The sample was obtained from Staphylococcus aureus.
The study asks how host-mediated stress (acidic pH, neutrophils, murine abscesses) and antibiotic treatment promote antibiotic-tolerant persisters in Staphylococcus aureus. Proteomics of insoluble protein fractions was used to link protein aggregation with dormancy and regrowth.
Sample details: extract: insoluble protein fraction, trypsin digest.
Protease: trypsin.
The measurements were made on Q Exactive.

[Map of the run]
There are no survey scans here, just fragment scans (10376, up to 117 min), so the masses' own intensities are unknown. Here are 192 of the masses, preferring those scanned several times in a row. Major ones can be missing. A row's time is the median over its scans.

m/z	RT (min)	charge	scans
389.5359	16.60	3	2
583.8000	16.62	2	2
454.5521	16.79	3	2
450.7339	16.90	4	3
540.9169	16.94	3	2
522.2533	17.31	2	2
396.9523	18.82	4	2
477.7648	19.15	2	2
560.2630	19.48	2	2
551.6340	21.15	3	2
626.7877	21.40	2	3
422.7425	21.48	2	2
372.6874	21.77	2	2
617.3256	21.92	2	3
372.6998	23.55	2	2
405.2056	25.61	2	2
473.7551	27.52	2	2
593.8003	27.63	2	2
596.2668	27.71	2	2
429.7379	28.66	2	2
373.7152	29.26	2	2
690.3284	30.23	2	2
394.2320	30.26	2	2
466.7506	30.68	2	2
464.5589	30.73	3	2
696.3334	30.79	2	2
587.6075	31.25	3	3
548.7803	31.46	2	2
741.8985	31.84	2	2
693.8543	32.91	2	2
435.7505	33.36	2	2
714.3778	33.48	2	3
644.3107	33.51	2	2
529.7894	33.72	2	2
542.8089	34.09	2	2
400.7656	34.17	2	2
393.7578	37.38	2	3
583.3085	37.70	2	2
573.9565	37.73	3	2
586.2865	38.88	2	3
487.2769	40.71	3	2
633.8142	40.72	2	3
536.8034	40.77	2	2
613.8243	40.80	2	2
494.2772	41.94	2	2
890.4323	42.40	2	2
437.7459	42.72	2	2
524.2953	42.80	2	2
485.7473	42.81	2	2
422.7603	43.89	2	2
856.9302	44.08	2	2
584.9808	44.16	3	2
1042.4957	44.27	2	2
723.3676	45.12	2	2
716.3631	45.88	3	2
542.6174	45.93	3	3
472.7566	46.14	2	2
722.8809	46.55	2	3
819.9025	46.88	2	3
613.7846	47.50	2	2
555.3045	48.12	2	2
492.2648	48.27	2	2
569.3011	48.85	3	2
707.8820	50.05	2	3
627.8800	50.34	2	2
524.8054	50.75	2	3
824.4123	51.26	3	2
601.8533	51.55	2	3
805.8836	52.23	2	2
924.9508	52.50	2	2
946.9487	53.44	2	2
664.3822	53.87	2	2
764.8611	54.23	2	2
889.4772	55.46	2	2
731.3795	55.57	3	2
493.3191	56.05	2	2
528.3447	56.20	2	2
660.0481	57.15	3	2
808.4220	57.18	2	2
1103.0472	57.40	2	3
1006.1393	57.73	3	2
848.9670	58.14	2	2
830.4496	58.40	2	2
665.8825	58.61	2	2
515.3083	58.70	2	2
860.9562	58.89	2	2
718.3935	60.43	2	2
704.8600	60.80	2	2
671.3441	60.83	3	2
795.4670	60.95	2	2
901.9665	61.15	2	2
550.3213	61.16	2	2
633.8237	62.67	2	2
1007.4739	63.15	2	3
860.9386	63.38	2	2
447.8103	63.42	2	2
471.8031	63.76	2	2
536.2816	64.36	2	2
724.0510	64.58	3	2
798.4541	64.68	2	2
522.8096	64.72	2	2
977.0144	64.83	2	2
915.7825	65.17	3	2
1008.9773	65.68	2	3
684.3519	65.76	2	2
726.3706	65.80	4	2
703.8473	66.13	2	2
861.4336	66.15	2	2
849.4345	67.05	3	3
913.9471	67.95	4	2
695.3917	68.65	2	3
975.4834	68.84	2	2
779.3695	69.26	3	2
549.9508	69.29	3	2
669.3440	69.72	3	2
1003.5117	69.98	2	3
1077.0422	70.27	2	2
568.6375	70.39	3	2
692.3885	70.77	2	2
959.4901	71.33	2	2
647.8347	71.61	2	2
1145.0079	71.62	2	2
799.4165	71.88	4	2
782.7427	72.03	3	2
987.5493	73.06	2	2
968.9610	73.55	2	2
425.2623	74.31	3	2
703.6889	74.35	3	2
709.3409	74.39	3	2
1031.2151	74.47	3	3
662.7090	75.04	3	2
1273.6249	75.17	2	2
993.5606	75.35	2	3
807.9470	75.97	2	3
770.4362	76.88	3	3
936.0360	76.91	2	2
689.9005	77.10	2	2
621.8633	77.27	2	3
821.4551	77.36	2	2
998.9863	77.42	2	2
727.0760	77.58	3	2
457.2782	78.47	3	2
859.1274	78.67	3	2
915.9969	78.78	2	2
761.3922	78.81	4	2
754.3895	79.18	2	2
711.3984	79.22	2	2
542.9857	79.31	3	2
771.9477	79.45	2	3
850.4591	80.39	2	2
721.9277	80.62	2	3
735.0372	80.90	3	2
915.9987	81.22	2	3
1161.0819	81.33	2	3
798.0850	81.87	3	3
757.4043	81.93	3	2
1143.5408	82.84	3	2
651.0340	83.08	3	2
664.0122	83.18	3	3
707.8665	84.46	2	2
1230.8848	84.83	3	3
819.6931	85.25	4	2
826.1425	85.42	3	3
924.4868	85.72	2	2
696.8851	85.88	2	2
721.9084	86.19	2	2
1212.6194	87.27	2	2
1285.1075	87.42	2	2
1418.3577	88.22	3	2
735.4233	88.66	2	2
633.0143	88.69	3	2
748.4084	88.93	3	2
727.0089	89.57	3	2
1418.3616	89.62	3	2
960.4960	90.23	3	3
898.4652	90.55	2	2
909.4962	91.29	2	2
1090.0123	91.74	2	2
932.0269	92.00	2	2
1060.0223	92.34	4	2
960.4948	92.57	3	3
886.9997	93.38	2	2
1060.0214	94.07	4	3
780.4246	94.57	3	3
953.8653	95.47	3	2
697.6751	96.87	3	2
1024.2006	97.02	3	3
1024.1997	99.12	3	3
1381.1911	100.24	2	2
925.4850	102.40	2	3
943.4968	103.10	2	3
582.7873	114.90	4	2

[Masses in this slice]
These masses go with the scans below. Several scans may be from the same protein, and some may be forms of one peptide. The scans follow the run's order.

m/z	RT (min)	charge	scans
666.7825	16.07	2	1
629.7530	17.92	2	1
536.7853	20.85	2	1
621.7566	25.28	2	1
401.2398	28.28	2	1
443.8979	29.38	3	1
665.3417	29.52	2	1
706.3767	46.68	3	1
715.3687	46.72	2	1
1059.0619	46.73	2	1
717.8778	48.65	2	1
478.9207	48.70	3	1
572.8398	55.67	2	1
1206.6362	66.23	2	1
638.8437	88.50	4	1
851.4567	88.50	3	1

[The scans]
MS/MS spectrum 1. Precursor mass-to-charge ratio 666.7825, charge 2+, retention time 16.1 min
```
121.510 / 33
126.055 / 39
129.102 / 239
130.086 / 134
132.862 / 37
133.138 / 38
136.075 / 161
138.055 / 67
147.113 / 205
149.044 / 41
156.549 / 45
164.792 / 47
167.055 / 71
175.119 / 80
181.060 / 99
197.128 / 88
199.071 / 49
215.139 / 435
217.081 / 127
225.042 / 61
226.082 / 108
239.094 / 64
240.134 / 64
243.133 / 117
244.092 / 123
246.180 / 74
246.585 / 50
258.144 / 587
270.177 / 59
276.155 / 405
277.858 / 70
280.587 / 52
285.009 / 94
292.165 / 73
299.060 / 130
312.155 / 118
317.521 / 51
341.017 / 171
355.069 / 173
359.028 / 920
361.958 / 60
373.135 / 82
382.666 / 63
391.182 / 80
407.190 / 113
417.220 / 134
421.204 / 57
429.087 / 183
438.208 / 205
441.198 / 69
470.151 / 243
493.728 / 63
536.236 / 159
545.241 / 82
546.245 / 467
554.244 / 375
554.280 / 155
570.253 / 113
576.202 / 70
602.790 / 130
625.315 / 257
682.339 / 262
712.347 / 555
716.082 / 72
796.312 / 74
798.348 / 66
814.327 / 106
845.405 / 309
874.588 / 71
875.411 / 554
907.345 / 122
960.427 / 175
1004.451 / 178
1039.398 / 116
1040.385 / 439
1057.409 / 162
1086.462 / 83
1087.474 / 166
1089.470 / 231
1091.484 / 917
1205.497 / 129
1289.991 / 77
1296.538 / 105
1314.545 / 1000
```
Call: QDEDYKYDEK
Probability: 99%
Other possibilities: none
Protein: Protein translocase subunit SecA 1 (secA1, Q99VM2)
Peak annotations: y1 (147.113); y2 (276.155); y3 (391.182); y4 (554.244); y5 (682.339); y6 (845.405); y7 (960.427); y8 (1089.470); y8(2+) (545.241); b2 (244.092); b3 (373.135); b8 (1057.409); y1-H2O (129.102); y1-NH3 (130.086); y2-H2O (258.144); y4-H2O (536.236); b2-H2O (226.082); b4-H2O (470.151); b8-H2O (1039.398); b8-NH3 (1040.385); internal DYK (407.190); internal DYKY (570.253); immonium Y (136.075)
Apparently also in the isolation window: EISEYSAHNQR [z=2] - y1 (175.119); b2 (243.133); y3 (417.220); y4 (554.280); y5 (625.315); y6 (712.347); y7 (875.411); y8 (1004.451); y9 (1091.484)

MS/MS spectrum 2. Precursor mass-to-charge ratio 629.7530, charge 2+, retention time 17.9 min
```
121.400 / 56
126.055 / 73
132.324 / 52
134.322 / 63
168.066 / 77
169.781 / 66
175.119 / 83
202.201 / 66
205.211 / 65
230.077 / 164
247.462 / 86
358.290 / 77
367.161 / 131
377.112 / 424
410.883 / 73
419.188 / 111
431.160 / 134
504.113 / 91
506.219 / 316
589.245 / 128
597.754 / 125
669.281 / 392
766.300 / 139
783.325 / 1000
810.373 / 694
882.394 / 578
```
Call: DNM(ox)VNYSEDR
Probability: 99%
Other possibilities: none
Protein: Protein translocase subunit SecA 1 (secA1, Q99VM2)
Peak annotations: y1 (175.119); y3 (419.188); y4 (506.219); y5 (669.281); y6 (783.325); y7 (882.394); b2 (230.077); b3 (377.112); y6-NH3 (766.300); precursor-CH4SO(2+) (597.754)

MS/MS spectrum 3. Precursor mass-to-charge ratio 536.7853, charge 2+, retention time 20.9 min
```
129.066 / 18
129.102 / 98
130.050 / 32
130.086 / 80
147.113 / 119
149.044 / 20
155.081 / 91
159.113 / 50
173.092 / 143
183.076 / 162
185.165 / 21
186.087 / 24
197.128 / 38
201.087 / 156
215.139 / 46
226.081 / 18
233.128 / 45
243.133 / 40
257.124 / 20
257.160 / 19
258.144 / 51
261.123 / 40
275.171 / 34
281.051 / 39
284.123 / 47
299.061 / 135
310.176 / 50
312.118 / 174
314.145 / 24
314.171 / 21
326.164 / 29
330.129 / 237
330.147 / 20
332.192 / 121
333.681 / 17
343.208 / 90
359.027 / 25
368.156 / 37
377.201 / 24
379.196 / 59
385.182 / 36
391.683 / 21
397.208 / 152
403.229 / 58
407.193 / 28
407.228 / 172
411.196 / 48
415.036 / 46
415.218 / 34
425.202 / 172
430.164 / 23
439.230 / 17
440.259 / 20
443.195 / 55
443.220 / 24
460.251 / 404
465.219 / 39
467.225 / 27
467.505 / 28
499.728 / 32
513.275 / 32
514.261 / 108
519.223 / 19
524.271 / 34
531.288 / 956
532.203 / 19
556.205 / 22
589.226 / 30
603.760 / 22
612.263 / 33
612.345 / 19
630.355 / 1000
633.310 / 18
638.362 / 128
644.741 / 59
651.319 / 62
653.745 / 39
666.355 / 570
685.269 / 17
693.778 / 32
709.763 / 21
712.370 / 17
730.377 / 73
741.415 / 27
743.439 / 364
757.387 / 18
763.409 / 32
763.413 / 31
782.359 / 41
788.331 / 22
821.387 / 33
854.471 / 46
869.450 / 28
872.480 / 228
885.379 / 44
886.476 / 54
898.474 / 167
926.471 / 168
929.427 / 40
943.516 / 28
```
Call: EAEIVAGAGQK
Probability: 99%
Other possibilities: none
Protein: Protein translocase subunit SecA 1 (secA1, Q99VM2)
Peak annotations: y1 (147.113); y2 (275.171); y3 (332.192); y4 (403.229); y5 (460.251); y6 (531.288); y7 (630.355); y8 (743.439); y9 (872.480); y10 (943.516); b2 (201.087); b3 (330.129); y1-H2O (129.102); y1-NH3 (130.086); y2-H2O (257.160); y2-NH3 (258.144); y6-NH3 (514.261); y9-H2O (854.471); b2-H2O (183.076); b3-H2O (312.118); b4-H2O (425.202); b5-H2O (524.271); a2 (173.092); internal AG (129.066); internal GQ (186.087); internal EI-CO (215.139); internal EI (243.133); internal AGQ (257.124); internal GAGQ (314.145); internal AEI (314.171)

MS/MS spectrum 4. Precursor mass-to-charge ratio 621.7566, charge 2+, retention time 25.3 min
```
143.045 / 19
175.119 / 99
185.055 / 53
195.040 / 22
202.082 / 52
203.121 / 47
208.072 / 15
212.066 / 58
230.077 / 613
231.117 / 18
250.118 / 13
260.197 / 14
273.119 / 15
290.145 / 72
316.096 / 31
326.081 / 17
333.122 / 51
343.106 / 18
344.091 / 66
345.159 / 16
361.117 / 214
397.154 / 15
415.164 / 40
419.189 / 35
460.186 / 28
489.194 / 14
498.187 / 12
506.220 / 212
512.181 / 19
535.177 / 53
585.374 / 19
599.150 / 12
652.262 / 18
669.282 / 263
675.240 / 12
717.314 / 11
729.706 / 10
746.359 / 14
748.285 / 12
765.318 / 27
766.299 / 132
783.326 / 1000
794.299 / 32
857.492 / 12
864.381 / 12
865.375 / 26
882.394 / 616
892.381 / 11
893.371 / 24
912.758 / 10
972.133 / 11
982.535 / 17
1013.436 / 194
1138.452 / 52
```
Compared with scan 2, this peptide measures about 15.99 Da lighter. Shared peaks include scan 2's b2, y1, y3, y4, y5, y6 and y7. Moved by the same mass: scan 2's b3 to 361.117.
Call: DNMVNYSEDR
Probability: 99%
Other possibilities: none
Protein: Protein translocase subunit SecA 1 (secA1, Q99VM2)
Peak annotations: y1 (175.119); y2 (290.145); y3 (419.189); y4 (506.220); y5 (669.282); y6 (783.326); y7 (882.394); y8 (1013.436); b2 (230.077); b3 (361.117); b4 (460.186); y2-NH3 (273.119); y4-NH3 (489.194); y5-NH3 (652.262); y6-H2O (765.318); y6-NH3 (766.299); y7-H2O (864.381); y7-NH3 (865.375); b2-H2O (212.066); b3-H2O (343.106); b3-NH3 (344.091); a2 (202.082); a3 (333.122); internal MV-CO (203.121); internal MV (231.117); internal NMV (345.159)

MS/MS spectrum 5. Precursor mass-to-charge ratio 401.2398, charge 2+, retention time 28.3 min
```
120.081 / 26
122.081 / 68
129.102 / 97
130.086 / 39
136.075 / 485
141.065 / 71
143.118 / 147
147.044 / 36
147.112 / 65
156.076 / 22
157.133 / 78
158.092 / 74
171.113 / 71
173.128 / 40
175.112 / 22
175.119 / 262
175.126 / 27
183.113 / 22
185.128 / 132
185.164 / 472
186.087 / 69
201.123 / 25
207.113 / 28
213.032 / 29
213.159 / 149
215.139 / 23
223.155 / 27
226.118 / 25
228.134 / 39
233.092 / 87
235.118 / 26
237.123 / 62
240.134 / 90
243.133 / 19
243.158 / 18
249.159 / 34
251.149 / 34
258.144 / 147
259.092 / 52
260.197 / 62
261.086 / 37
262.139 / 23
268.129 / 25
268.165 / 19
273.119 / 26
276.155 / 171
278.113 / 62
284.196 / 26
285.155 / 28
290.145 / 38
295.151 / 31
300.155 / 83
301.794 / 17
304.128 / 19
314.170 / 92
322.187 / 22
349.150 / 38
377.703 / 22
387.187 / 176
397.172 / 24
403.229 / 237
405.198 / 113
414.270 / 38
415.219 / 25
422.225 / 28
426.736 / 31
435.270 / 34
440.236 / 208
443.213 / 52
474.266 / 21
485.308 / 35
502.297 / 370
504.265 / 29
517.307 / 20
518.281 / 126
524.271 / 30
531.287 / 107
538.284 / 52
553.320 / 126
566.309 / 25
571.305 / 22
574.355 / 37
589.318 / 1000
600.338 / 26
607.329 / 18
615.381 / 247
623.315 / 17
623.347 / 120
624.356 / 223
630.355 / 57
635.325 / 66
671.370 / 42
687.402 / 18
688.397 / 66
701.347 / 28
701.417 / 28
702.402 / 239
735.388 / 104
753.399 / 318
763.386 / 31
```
Call: VIALEEK
Probability: 99%
Other possibilities: none
Protein: Protein translocase subunit SecA 1 (secA1, Q99VM2)
Peak annotations: y1 (147.112); y2 (276.155); y3 (405.198); y4 (518.281); y5 (589.318); y6 (702.402); b2 (213.159); b3 (284.196); y1-H2O (129.102); y1-NH3 (130.086); y2-H2O (258.144); y3-H2O (387.187); y5-H2O (571.305); a2 (185.164); internal ALE (314.170); internal ALEE (443.213)
Apparently also in the isolation window: YNAVEAIQHR [z=3] - y1 (175.119); b2 (278.113); b3 (349.150); y3 (440.236); y4 (553.320); y5 (624.356); y6 (753.399)

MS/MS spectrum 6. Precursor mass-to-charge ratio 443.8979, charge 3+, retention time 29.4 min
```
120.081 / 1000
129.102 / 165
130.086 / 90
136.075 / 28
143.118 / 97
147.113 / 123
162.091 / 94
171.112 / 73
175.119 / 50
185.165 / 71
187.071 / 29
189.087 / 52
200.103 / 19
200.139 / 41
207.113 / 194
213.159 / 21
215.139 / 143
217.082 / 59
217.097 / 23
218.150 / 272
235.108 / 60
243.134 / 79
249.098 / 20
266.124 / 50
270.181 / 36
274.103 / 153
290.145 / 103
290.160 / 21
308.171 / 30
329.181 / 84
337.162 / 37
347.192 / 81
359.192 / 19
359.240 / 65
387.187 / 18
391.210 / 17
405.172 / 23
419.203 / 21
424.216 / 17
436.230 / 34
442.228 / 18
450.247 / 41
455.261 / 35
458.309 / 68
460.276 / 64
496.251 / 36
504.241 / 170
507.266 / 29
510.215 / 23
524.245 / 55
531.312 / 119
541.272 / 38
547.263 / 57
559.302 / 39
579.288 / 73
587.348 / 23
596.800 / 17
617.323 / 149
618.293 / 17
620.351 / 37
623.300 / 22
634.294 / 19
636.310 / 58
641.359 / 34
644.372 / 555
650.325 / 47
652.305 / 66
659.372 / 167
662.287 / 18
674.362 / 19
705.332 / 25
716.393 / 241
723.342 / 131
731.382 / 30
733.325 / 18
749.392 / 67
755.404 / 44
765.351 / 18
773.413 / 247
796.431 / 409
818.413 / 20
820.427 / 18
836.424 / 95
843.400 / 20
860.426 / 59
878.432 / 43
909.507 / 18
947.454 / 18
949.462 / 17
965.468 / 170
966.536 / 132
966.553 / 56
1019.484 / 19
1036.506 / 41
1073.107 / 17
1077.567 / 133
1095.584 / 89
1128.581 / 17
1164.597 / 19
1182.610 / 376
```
Call: FSEGLHQAIEAK
Probability: 99%
Other possibilities: none
Protein: Protein translocase subunit SecA 1 (secA1, Q99VM2)
Peak annotations: y1 (147.113); y2 (218.150); y3 (347.192); y4 (460.276); y5 (531.312); y6 (659.372); y7 (796.431); y8 (909.507); y8(2+) (455.261); y9 (966.536); y10 (1095.584); y11 (1182.610); b2 (235.108); y1-H2O (129.102); y1-NH3 (130.086); y2-H2O (200.139); y3-H2O (329.181); y6-H2O (641.359); y10-H2O (1077.567); y11-H2O (1164.597); b2-H2O (217.097); a2 (207.113); internal GL-CO (143.118); internal GL (171.112); internal EG (187.071); internal SE-CO (189.087); internal QA (200.103); internal SE (217.082); internal HQ (266.124); internal SEG (274.103); internal GLH (308.171); internal HQA (337.162); internal SEGL (387.187); internal GLHQ (436.230); internal QAIE (442.228); internal LHQA (450.247); immonium F (120.081)
Apparently also in the isolation window: IEGEVALR [z=2] - y1 (175.119); b2 (243.134); y3 (359.240); y4 (458.309); y5 (587.348); y6 (644.372); y7 (773.413)

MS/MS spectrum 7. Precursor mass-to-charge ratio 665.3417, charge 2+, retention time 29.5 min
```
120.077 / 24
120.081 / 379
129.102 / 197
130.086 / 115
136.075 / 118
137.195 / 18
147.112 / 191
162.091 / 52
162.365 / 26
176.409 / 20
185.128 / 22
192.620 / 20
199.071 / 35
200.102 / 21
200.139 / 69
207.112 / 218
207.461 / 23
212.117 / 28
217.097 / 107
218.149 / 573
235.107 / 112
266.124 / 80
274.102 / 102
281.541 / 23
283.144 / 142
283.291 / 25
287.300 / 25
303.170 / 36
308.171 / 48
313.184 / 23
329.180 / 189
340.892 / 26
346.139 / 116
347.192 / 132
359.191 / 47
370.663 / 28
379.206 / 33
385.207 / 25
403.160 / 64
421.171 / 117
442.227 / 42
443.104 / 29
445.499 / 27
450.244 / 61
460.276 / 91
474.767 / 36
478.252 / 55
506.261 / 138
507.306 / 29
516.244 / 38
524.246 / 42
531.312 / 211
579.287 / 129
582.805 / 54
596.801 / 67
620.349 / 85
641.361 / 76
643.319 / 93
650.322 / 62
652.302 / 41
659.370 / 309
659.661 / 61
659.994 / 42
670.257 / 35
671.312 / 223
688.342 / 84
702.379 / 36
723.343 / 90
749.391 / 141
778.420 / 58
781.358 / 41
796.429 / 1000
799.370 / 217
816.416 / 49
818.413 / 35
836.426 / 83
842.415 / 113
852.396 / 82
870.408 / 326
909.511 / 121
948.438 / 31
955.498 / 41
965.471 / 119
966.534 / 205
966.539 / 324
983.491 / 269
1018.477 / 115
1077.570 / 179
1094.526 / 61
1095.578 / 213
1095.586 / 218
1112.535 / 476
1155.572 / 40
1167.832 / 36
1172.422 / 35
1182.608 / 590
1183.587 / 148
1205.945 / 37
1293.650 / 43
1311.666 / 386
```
The same neutral mass as scan 6, at another charge and at about the same time. Shared peaks include that scan's y4, y5, y6, y7, y8, y9, y10 and y11.
Call: FSEGLHQAIEAK
Probability: 99%
Other possibilities: none
Protein: Protein translocase subunit SecA 1 (secA1, Q99VM2)
Peak annotations: y1 (147.112); y2 (218.149); y3 (347.192); y4 (460.276); y5 (531.312); y6 (659.370); y7 (796.429); y8 (909.511); y9 (966.539); y10 (1095.578); y11 (1182.608); b2 (235.107); b4 (421.171); b6 (671.312); b7 (799.370); b8 (870.408); b9 (983.491); b10 (1112.535); y1-H2O (129.102); y1-NH3 (130.086); y2-H2O (200.139); y3-H2O (329.180); y6-H2O (641.361); y7-H2O (778.420); y9-H2O(2+) (474.767); y10-H2O (1077.570); y11-H2O(2+) (582.805); b2-H2O (217.097); b3-H2O (346.139); b4-H2O (403.160); b5-H2O (516.244); b7-H2O (781.358); b8-H2O (852.396); b10-H2O (1094.526); a2 (207.112); a6 (643.319); a8 (842.415); a9 (955.498); internal AI (185.128); internal QA (200.102); internal HQ (266.124); internal SEG (274.102); internal GLH (308.171); internal QAI (313.184); internal LHQ (379.206); internal AIEA (385.207); internal QAIE (442.227); internal LHQA (450.244); immonium F (120.081)

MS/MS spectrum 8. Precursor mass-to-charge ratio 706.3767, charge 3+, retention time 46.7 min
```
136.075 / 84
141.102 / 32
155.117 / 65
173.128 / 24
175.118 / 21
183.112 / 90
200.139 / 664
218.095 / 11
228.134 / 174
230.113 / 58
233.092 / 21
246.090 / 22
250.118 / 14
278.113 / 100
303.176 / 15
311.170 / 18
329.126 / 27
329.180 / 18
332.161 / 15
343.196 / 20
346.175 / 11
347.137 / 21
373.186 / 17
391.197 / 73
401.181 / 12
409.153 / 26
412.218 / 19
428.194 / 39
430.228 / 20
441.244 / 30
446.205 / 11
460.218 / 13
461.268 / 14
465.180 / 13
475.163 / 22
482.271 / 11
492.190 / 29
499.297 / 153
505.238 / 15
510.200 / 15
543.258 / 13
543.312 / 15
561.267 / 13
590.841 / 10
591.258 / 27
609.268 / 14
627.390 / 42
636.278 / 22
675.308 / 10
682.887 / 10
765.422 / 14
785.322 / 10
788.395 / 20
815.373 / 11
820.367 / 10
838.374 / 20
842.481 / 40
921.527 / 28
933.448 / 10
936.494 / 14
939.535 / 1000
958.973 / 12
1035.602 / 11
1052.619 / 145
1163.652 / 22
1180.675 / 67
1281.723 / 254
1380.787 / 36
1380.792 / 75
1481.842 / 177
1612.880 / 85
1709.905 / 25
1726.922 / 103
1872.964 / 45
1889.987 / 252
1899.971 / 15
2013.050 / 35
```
Call: NIYNMTVTQIPTNKPVQR
Probability: 99%
Other possibilities: none
Protein: Protein translocase subunit SecA 1 (secA1, Q99VM2)
Peak annotations: y1 (175.118); y2 (303.176); y4 (499.297); y5 (627.390); y7 (842.481); y8 (939.535); y9 (1052.619); y10 (1180.675); y10(2+) (590.841); y11 (1281.723); y12 (1380.792); y13 (1481.842); y14 (1612.880); y15 (1726.922); y16 (1889.987); b2 (228.134); b3 (391.197); b4 (505.238); b5 (636.278); y4-NH3 (482.271); y8-H2O (921.527); y8-H2O(2+) (461.268); y10-NH3 (1163.652); y15-NH3 (1709.905); y16-NH3 (1872.964); y16-H2O(2+) (936.494); b3-H2O (373.186); a2 (200.139); internal NM-CO (218.095); internal TQ (230.113); internal NM (246.090); internal YN-CO (250.118); internal YN (278.113); internal VTQ-H2O (311.170); internal NMT-H2O (329.126); internal VTQ (329.180); internal MTV (332.161); internal TQI (343.196); internal NMT (347.137); internal YNM (409.153); internal TVTQ (430.228); internal PTNK (441.244); internal NMTV (446.205); internal YNMT (510.200); immonium Y (136.075)

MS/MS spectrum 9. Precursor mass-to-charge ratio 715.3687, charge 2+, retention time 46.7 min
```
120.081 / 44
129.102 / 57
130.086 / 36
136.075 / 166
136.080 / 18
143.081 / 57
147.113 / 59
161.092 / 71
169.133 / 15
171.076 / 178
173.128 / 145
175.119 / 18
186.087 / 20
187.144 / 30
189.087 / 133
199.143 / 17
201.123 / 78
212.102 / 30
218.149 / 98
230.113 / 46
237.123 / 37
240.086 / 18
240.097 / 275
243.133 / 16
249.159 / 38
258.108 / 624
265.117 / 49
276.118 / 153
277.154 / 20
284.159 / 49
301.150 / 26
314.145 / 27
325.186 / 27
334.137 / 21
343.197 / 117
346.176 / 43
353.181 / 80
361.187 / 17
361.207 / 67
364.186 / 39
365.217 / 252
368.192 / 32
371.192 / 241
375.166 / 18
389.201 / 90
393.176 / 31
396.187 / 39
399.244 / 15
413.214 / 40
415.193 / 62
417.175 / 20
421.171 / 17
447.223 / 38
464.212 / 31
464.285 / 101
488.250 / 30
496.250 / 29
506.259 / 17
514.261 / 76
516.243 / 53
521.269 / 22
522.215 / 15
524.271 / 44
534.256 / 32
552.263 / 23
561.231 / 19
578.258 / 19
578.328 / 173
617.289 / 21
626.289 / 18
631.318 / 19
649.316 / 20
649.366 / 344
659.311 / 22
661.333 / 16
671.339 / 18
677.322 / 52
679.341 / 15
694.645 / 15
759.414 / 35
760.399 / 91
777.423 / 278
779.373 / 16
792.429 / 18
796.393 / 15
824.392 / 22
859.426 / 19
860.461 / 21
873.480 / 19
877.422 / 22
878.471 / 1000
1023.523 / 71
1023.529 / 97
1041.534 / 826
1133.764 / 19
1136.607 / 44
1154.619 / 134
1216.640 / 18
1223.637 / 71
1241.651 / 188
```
Call: STSLYTQANVFAK
Probability: 99%
Other possibilities: none
Protein: Protein translocase subunit SecA 1 (secA1, Q99VM2)
Peak annotations: y1 (147.113); y2 (218.149); y3 (365.217); y4 (464.285); y5 (578.328); y6 (649.366); y6(2+) (325.186); y7 (777.423); y8 (878.471); y9 (1041.534); y9(2+) (521.269); y10 (1154.619); y11 (1241.651); b2 (189.087); b3 (276.118); b4 (389.201); b5 (552.263); y1-H2O (129.102); y1-NH3 (130.086); y2-NH3 (201.123); y7-NH3 (760.399); y8-H2O (860.461); y9-H2O (1023.529); y10-H2O (1136.607); y11-H2O (1223.637); b2-H2O (171.076); b3-H2O (258.108); b4-H2O (371.192); b5-H2O (534.256); a2 (161.092); a4 (361.207); a5 (524.271); internal AN (186.087); internal TQ-H2O (212.102); internal TQ (230.113); internal YT-CO (237.123); internal LY-CO (249.159); internal YT (265.117); internal LY (277.154); internal TQA (301.150); internal QAN (314.145); internal SLY-H2O (346.176); internal NVF (361.187); internal SLY (364.186); internal YTQ-H2O (375.166); internal YTQ (393.176); internal QANV (413.214); internal TQAN (415.193); internal YTQA (464.212); internal LYTQ (506.259); immonium F (120.081); immonium Y (136.075)

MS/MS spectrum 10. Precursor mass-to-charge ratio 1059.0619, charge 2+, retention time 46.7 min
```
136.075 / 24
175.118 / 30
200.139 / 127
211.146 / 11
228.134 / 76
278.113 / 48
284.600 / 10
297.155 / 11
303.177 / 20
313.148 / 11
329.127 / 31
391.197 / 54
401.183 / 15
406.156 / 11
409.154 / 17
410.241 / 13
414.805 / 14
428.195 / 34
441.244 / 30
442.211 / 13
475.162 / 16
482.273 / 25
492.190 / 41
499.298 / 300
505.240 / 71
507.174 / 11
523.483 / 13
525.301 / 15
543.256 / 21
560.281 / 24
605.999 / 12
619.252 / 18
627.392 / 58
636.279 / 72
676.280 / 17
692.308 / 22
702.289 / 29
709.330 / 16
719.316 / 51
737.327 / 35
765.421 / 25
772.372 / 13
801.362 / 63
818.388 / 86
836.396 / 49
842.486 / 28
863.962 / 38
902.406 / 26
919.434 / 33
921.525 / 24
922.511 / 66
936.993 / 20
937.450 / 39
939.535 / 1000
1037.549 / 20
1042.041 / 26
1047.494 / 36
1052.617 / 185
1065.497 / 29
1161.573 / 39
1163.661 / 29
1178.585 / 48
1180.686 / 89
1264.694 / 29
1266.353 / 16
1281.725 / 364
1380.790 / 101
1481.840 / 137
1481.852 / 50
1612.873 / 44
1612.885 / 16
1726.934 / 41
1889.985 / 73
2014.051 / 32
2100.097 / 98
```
Same neutral mass as scan 8, in a different charge state and at about the same time. Recurring here: that scan's y9, y10, y11, y12, y13, y14, y15 and y16.
Call: NIYNMTVTQIPTNKPVQR
Probability: 99%
Other possibilities: none
Protein: Protein translocase subunit SecA 1 (secA1, Q99VM2)
Peak annotations: y1 (175.118); y2 (303.177); y4 (499.298); y5 (627.392); y7 (842.486); y8 (939.535); y9 (1052.617); y10 (1180.686); y11 (1281.725); y12 (1380.790); y13 (1481.840); y14 (1612.885); y15 (1726.934); y15(2+) (863.962); y16 (1889.985); b2 (228.134); b3 (391.197); b4 (505.240); b5 (636.279); b6 (737.327); b7 (836.396); b8 (937.450); b9 (1065.497); b10 (1178.585); y4-NH3 (482.273); y8-H2O (921.525); y8-NH3 (922.511); y11-NH3 (1264.694); b5-NH3 (619.252); b6-H2O (719.316); b7-H2O (818.388); b8-H2O (919.434); b9-H2O (1047.494); a2 (200.139); a6 (709.330); internal YN (278.113); internal PTN (313.148); internal YNM (409.154); internal PTNK (441.244); immonium Y (136.075)

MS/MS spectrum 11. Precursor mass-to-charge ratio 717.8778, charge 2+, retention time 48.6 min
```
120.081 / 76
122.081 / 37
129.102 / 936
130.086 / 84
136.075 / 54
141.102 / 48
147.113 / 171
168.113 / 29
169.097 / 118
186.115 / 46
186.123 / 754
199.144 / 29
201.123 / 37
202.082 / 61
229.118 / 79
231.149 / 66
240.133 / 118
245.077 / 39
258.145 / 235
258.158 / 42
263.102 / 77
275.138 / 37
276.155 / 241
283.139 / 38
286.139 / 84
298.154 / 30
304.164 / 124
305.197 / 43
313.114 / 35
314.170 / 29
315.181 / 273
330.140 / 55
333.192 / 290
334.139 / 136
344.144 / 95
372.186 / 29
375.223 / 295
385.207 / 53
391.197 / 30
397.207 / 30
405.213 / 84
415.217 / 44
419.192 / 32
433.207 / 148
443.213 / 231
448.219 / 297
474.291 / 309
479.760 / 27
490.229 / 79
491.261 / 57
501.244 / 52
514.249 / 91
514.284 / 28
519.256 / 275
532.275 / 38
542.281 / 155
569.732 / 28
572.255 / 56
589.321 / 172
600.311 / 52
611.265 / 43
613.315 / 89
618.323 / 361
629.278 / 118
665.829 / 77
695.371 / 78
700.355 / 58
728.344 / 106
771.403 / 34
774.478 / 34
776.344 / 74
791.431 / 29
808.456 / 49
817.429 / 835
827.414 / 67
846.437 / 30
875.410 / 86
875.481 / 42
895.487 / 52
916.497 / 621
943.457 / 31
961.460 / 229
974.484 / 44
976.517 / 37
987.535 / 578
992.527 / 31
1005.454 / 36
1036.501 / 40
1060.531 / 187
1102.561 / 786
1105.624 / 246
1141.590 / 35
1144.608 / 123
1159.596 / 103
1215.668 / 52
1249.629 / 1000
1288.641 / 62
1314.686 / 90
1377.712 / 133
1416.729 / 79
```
Call: GKFDAVVEDVVEK
Probability: 99%
Other possibilities: none
Protein: Protein translocase subunit SecA 1 (secA1, Q99VM2)
Peak annotations: y1 (147.113); y2 (276.155); y3 (375.223); y4 (474.291); y5 (589.321); y7 (817.429); y8 (916.497); y9 (987.535); y10 (1102.561); y11 (1249.629); y12 (1377.712); b2 (186.123); b3 (333.192); b4 (448.219); b5 (519.256); b6 (618.323); b8 (846.437); b9 (961.460); b10 (1060.531); b11 (1159.596); b12 (1288.641); y1-H2O (129.102); y1-NH3 (130.086); y2-H2O (258.145); b2-H2O (168.113); b2-NH3 (169.097); b3-H2O (315.181); b5-H2O (501.244); b6-H2O (600.311); b9-H2O (943.457); b11-H2O (1141.590); a3 (305.197); a5 (491.261); internal VV (199.144); internal VE-CO (201.123); internal VE (229.118); internal ED (245.077); internal FD (263.102); internal DAV (286.139); internal DVV (314.170); internal FDA (334.139); internal VED (344.144); internal DAVV (385.207); internal KFD (391.197); internal FDAV (433.207); internal VVED (443.213); immonium F (120.081)

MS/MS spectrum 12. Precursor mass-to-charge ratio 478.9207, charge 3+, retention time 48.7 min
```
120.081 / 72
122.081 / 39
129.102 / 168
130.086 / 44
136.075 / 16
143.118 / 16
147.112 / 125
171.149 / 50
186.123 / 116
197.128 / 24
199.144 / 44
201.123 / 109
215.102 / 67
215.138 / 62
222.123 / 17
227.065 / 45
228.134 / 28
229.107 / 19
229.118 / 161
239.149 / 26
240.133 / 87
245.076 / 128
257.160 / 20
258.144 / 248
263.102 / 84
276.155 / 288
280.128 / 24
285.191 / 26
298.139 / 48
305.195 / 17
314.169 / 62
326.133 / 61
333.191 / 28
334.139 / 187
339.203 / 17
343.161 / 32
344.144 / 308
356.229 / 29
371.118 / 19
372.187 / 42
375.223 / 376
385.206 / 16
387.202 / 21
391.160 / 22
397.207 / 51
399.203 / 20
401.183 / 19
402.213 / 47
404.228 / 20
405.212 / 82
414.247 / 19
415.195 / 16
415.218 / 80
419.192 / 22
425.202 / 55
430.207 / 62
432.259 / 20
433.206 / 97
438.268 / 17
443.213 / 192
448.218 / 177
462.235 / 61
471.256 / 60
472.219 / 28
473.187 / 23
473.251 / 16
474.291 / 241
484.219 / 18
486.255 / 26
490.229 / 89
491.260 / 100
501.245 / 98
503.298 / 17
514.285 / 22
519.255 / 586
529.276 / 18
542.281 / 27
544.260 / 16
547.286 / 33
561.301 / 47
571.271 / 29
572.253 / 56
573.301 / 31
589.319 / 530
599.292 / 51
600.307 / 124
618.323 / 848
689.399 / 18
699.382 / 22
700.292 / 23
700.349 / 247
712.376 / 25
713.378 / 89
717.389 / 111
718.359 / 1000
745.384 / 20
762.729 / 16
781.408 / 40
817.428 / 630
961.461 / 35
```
Same neutral mass as scan 11, at another charge and at about the same time. Recurring here: scan 11's b6, b9, y1, y2, y3, y4, y5 and y7.
Call: GKFDAVVEDVVEK
Probability: 99%
Other possibilities: none
Protein: Protein translocase subunit SecA 1 (secA1, Q99VM2)
Peak annotations: y1 (147.112); y2 (276.155); y3 (375.223); y4 (474.291); y5 (589.319); y6 (718.359); y7 (817.428); b2 (186.123); b3 (333.191); b4 (448.218); b5 (519.255); b6 (618.323); b7 (717.389); b9 (961.461); y1-H2O (129.102); y1-NH3 (130.086); y2-H2O (258.144); y6-H2O (700.349); b4-H2O (430.207); b5-H2O (501.245); b6-H2O (600.307); b7-H2O (699.382); a3 (305.195); a5 (491.260); a7 (689.399); internal VV-CO (171.149); internal VV (199.144); internal VE-CO (201.123); internal DV (215.102); internal ED-H2O (227.065); internal VE (229.118); internal ED (245.076); internal FD (263.102); internal DVV (314.169); internal VED-H2O (326.133); internal FDA (334.139); internal VED (344.144); internal DAVV (385.206); internal FDAV (433.206); internal VVED (443.213); internal KFDA (462.235); immonium F (120.081)

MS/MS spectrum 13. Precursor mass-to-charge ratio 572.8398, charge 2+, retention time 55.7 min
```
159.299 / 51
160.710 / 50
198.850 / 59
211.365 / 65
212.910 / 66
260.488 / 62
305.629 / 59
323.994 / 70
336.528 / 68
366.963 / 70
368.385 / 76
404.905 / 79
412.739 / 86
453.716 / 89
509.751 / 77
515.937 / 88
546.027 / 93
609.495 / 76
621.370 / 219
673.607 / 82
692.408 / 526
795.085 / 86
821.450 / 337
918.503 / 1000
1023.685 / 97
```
Call: ILPEAYALVR
Probability: 90%
Other possibilities: none
Protein: Protein translocase subunit SecA 1 (secA1, Q99VM2)
Peak annotations: y5 (621.370); y6 (692.408); y7 (821.450); y8 (918.503)

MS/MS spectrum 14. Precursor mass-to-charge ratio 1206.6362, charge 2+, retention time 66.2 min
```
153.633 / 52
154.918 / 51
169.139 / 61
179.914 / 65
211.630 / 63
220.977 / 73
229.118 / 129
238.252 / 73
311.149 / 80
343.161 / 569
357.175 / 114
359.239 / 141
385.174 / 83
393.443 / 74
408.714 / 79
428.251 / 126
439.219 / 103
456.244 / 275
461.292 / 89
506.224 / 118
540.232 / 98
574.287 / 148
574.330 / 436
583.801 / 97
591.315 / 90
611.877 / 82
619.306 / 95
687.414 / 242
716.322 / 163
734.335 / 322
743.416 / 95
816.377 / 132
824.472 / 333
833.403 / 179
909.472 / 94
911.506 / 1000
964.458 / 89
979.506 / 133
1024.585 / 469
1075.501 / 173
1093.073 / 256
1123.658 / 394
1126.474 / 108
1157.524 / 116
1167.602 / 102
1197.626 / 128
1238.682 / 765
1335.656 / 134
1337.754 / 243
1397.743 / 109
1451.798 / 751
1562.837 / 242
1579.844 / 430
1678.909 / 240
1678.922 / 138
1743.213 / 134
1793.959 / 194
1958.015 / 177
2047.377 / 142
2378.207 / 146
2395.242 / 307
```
Call: VENLYDVQNVDVISHINTALR
Probability: 90%
Other possibilities: none
Protein: Protein translocase subunit SecA 1 (secA1, Q99VM2)
Peak annotations: y3 (359.239); y5 (574.330); y6 (687.414); y7 (824.472); y8 (911.506); y9 (1024.585); y10 (1123.658); y11 (1238.682); y12 (1337.754); y13 (1451.798); y14 (1579.844); y15 (1678.922); y16 (1793.959); b2 (229.118); b3 (343.161); b4 (456.244); b5 (619.306); b6 (734.335); b7 (833.403); b9 (1075.501); y14-NH3 (1562.837); b4-NH3 (439.219); b6-H2O (716.322); b7-NH3 (816.377); a4 (428.251); a5 (591.315); precursor-H2O(2+) (1197.626); internal ENL (357.175); internal NLYD (506.224)

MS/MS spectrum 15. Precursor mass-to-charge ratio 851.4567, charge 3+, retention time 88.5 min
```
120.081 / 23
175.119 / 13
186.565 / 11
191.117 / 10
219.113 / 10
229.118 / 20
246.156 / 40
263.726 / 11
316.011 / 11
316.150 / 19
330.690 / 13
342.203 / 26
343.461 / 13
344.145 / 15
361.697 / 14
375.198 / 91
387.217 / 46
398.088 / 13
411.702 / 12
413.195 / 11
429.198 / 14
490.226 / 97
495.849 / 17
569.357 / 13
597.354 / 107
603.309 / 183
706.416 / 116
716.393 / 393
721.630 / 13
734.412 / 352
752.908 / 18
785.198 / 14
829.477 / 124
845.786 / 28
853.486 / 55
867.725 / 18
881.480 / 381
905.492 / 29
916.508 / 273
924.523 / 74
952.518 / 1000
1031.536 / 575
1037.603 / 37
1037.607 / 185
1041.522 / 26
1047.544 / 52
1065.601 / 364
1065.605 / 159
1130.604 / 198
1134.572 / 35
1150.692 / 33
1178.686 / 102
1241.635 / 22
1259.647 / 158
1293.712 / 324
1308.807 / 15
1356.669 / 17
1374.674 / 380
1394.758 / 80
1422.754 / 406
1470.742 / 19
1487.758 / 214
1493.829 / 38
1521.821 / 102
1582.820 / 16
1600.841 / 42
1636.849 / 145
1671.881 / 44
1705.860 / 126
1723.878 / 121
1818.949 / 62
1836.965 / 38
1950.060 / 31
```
Call: VMRPLHFAIIDEVDSILIDEAR
Probability: 99%
Other possibilities: none
Protein: Protein translocase subunit SecA 1 (secA1, Q99VM2)
Peak annotations: y1 (175.119); y2 (246.156); y3 (375.198); y4 (490.226); y5 (603.309); y6 (716.393); y7 (829.477); y8 (916.508); y9 (1031.536); y10 (1130.604); y11 (1259.647); y12 (1374.674); y13 (1487.758); y14 (1600.841); y15 (1671.881); y16 (1818.949); b3 (387.217); b5 (597.354); b6 (734.412); b7 (881.480); b8 (952.518); b9 (1065.601); b10 (1178.686); b11 (1293.712); b12 (1422.754); b13 (1521.821); b14 (1636.849); b15 (1723.878); b16 (1836.965); b17 (1950.060); y11-H2O (1241.635); y12-H2O (1356.669); y13-NH3 (1470.742); y14-H2O (1582.820); b13-NH3(2+) (752.908); b15-H2O (1705.860); a5 (569.357); a6 (706.416); a7 (853.486); a8 (924.523); a9 (1037.607); a10 (1150.692); a12 (1394.758); a13 (1493.829); precursor-NH3(3+) (845.786); internal FA-CO (191.117); internal FA (219.113); internal ID (229.118); internal DSI (316.150); internal IID (342.203); internal DEV (344.145); internal IDEA (429.198); immonium F (120.081)

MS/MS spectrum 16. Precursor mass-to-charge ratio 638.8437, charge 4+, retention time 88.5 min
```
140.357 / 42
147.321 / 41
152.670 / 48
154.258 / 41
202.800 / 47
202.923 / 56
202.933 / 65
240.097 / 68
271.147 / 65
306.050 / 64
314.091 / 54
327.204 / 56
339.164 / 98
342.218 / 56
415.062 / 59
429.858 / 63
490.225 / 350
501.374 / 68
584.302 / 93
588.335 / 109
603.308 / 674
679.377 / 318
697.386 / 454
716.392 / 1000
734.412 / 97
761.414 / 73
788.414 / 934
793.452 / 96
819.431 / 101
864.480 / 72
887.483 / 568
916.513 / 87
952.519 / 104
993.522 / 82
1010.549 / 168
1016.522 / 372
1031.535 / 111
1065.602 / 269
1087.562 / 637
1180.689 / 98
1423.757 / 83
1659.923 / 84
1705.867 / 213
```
The same neutral mass as scan 15, at another charge and at about the same time. The peaks in common include that scan's b6, b8, b9, y4, y5, y6, y8 and y9.
Call: VMRPLHFAIIDEVDSILIDEAR
Probability: 90%
Other possibilities: none
Protein: Protein translocase subunit SecA 1 (secA1, Q99VM2)
Peak annotations: y4 (490.225); y5 (603.308); y6 (716.392); y8 (916.513); y9 (1031.535); b6 (734.412); b8 (952.519); b9 (1065.602); b13(2+) (761.414); b15-H2O (1705.867)

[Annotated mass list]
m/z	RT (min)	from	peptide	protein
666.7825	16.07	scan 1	QDEDYKYDEK	secA1
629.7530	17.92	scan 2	DNM(ox)VNYSEDR	secA1
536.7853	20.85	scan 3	EAEIVAGAGQK	secA1
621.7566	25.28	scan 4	DNMVNYSEDR	secA1
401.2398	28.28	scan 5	VIALEEK	secA1
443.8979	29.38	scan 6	FSEGLHQAIEAK	secA1
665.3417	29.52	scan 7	FSEGLHQAIEAK	secA1
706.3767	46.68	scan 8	NIYNMTVTQIPTNKPVQR	secA1
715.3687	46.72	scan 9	STSLYTQANVFAK	secA1
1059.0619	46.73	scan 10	NIYNMTVTQIPTNKPVQR	secA1
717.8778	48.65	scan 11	GKFDAVVEDVVEK	secA1
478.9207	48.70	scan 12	GKFDAVVEDVVEK	secA1
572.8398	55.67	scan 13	ILPEAYALVR	secA1
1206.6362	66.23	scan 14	VENLYDVQNVDVISHINTALR	secA1
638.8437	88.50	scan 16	VMRPLHFAIIDEVDSILIDEAR	secA1
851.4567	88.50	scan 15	VMRPLHFAIIDEVDSILIDEAR	secA1

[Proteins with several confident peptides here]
- Scans 1, 2, 3, 4, 5, 6, 7, 8, 9, 10, 11, 12, 13, 14, 15 and 16: 11 peptides of Protein translocase subunit SecA 1 (secA1, Q99VM2). These scans cover residues 25-31, 67-76, 193-224, 236-248, 252-261, 281-301, 335-346, 389-406, 419-431 and 473-483 of its 843 residues.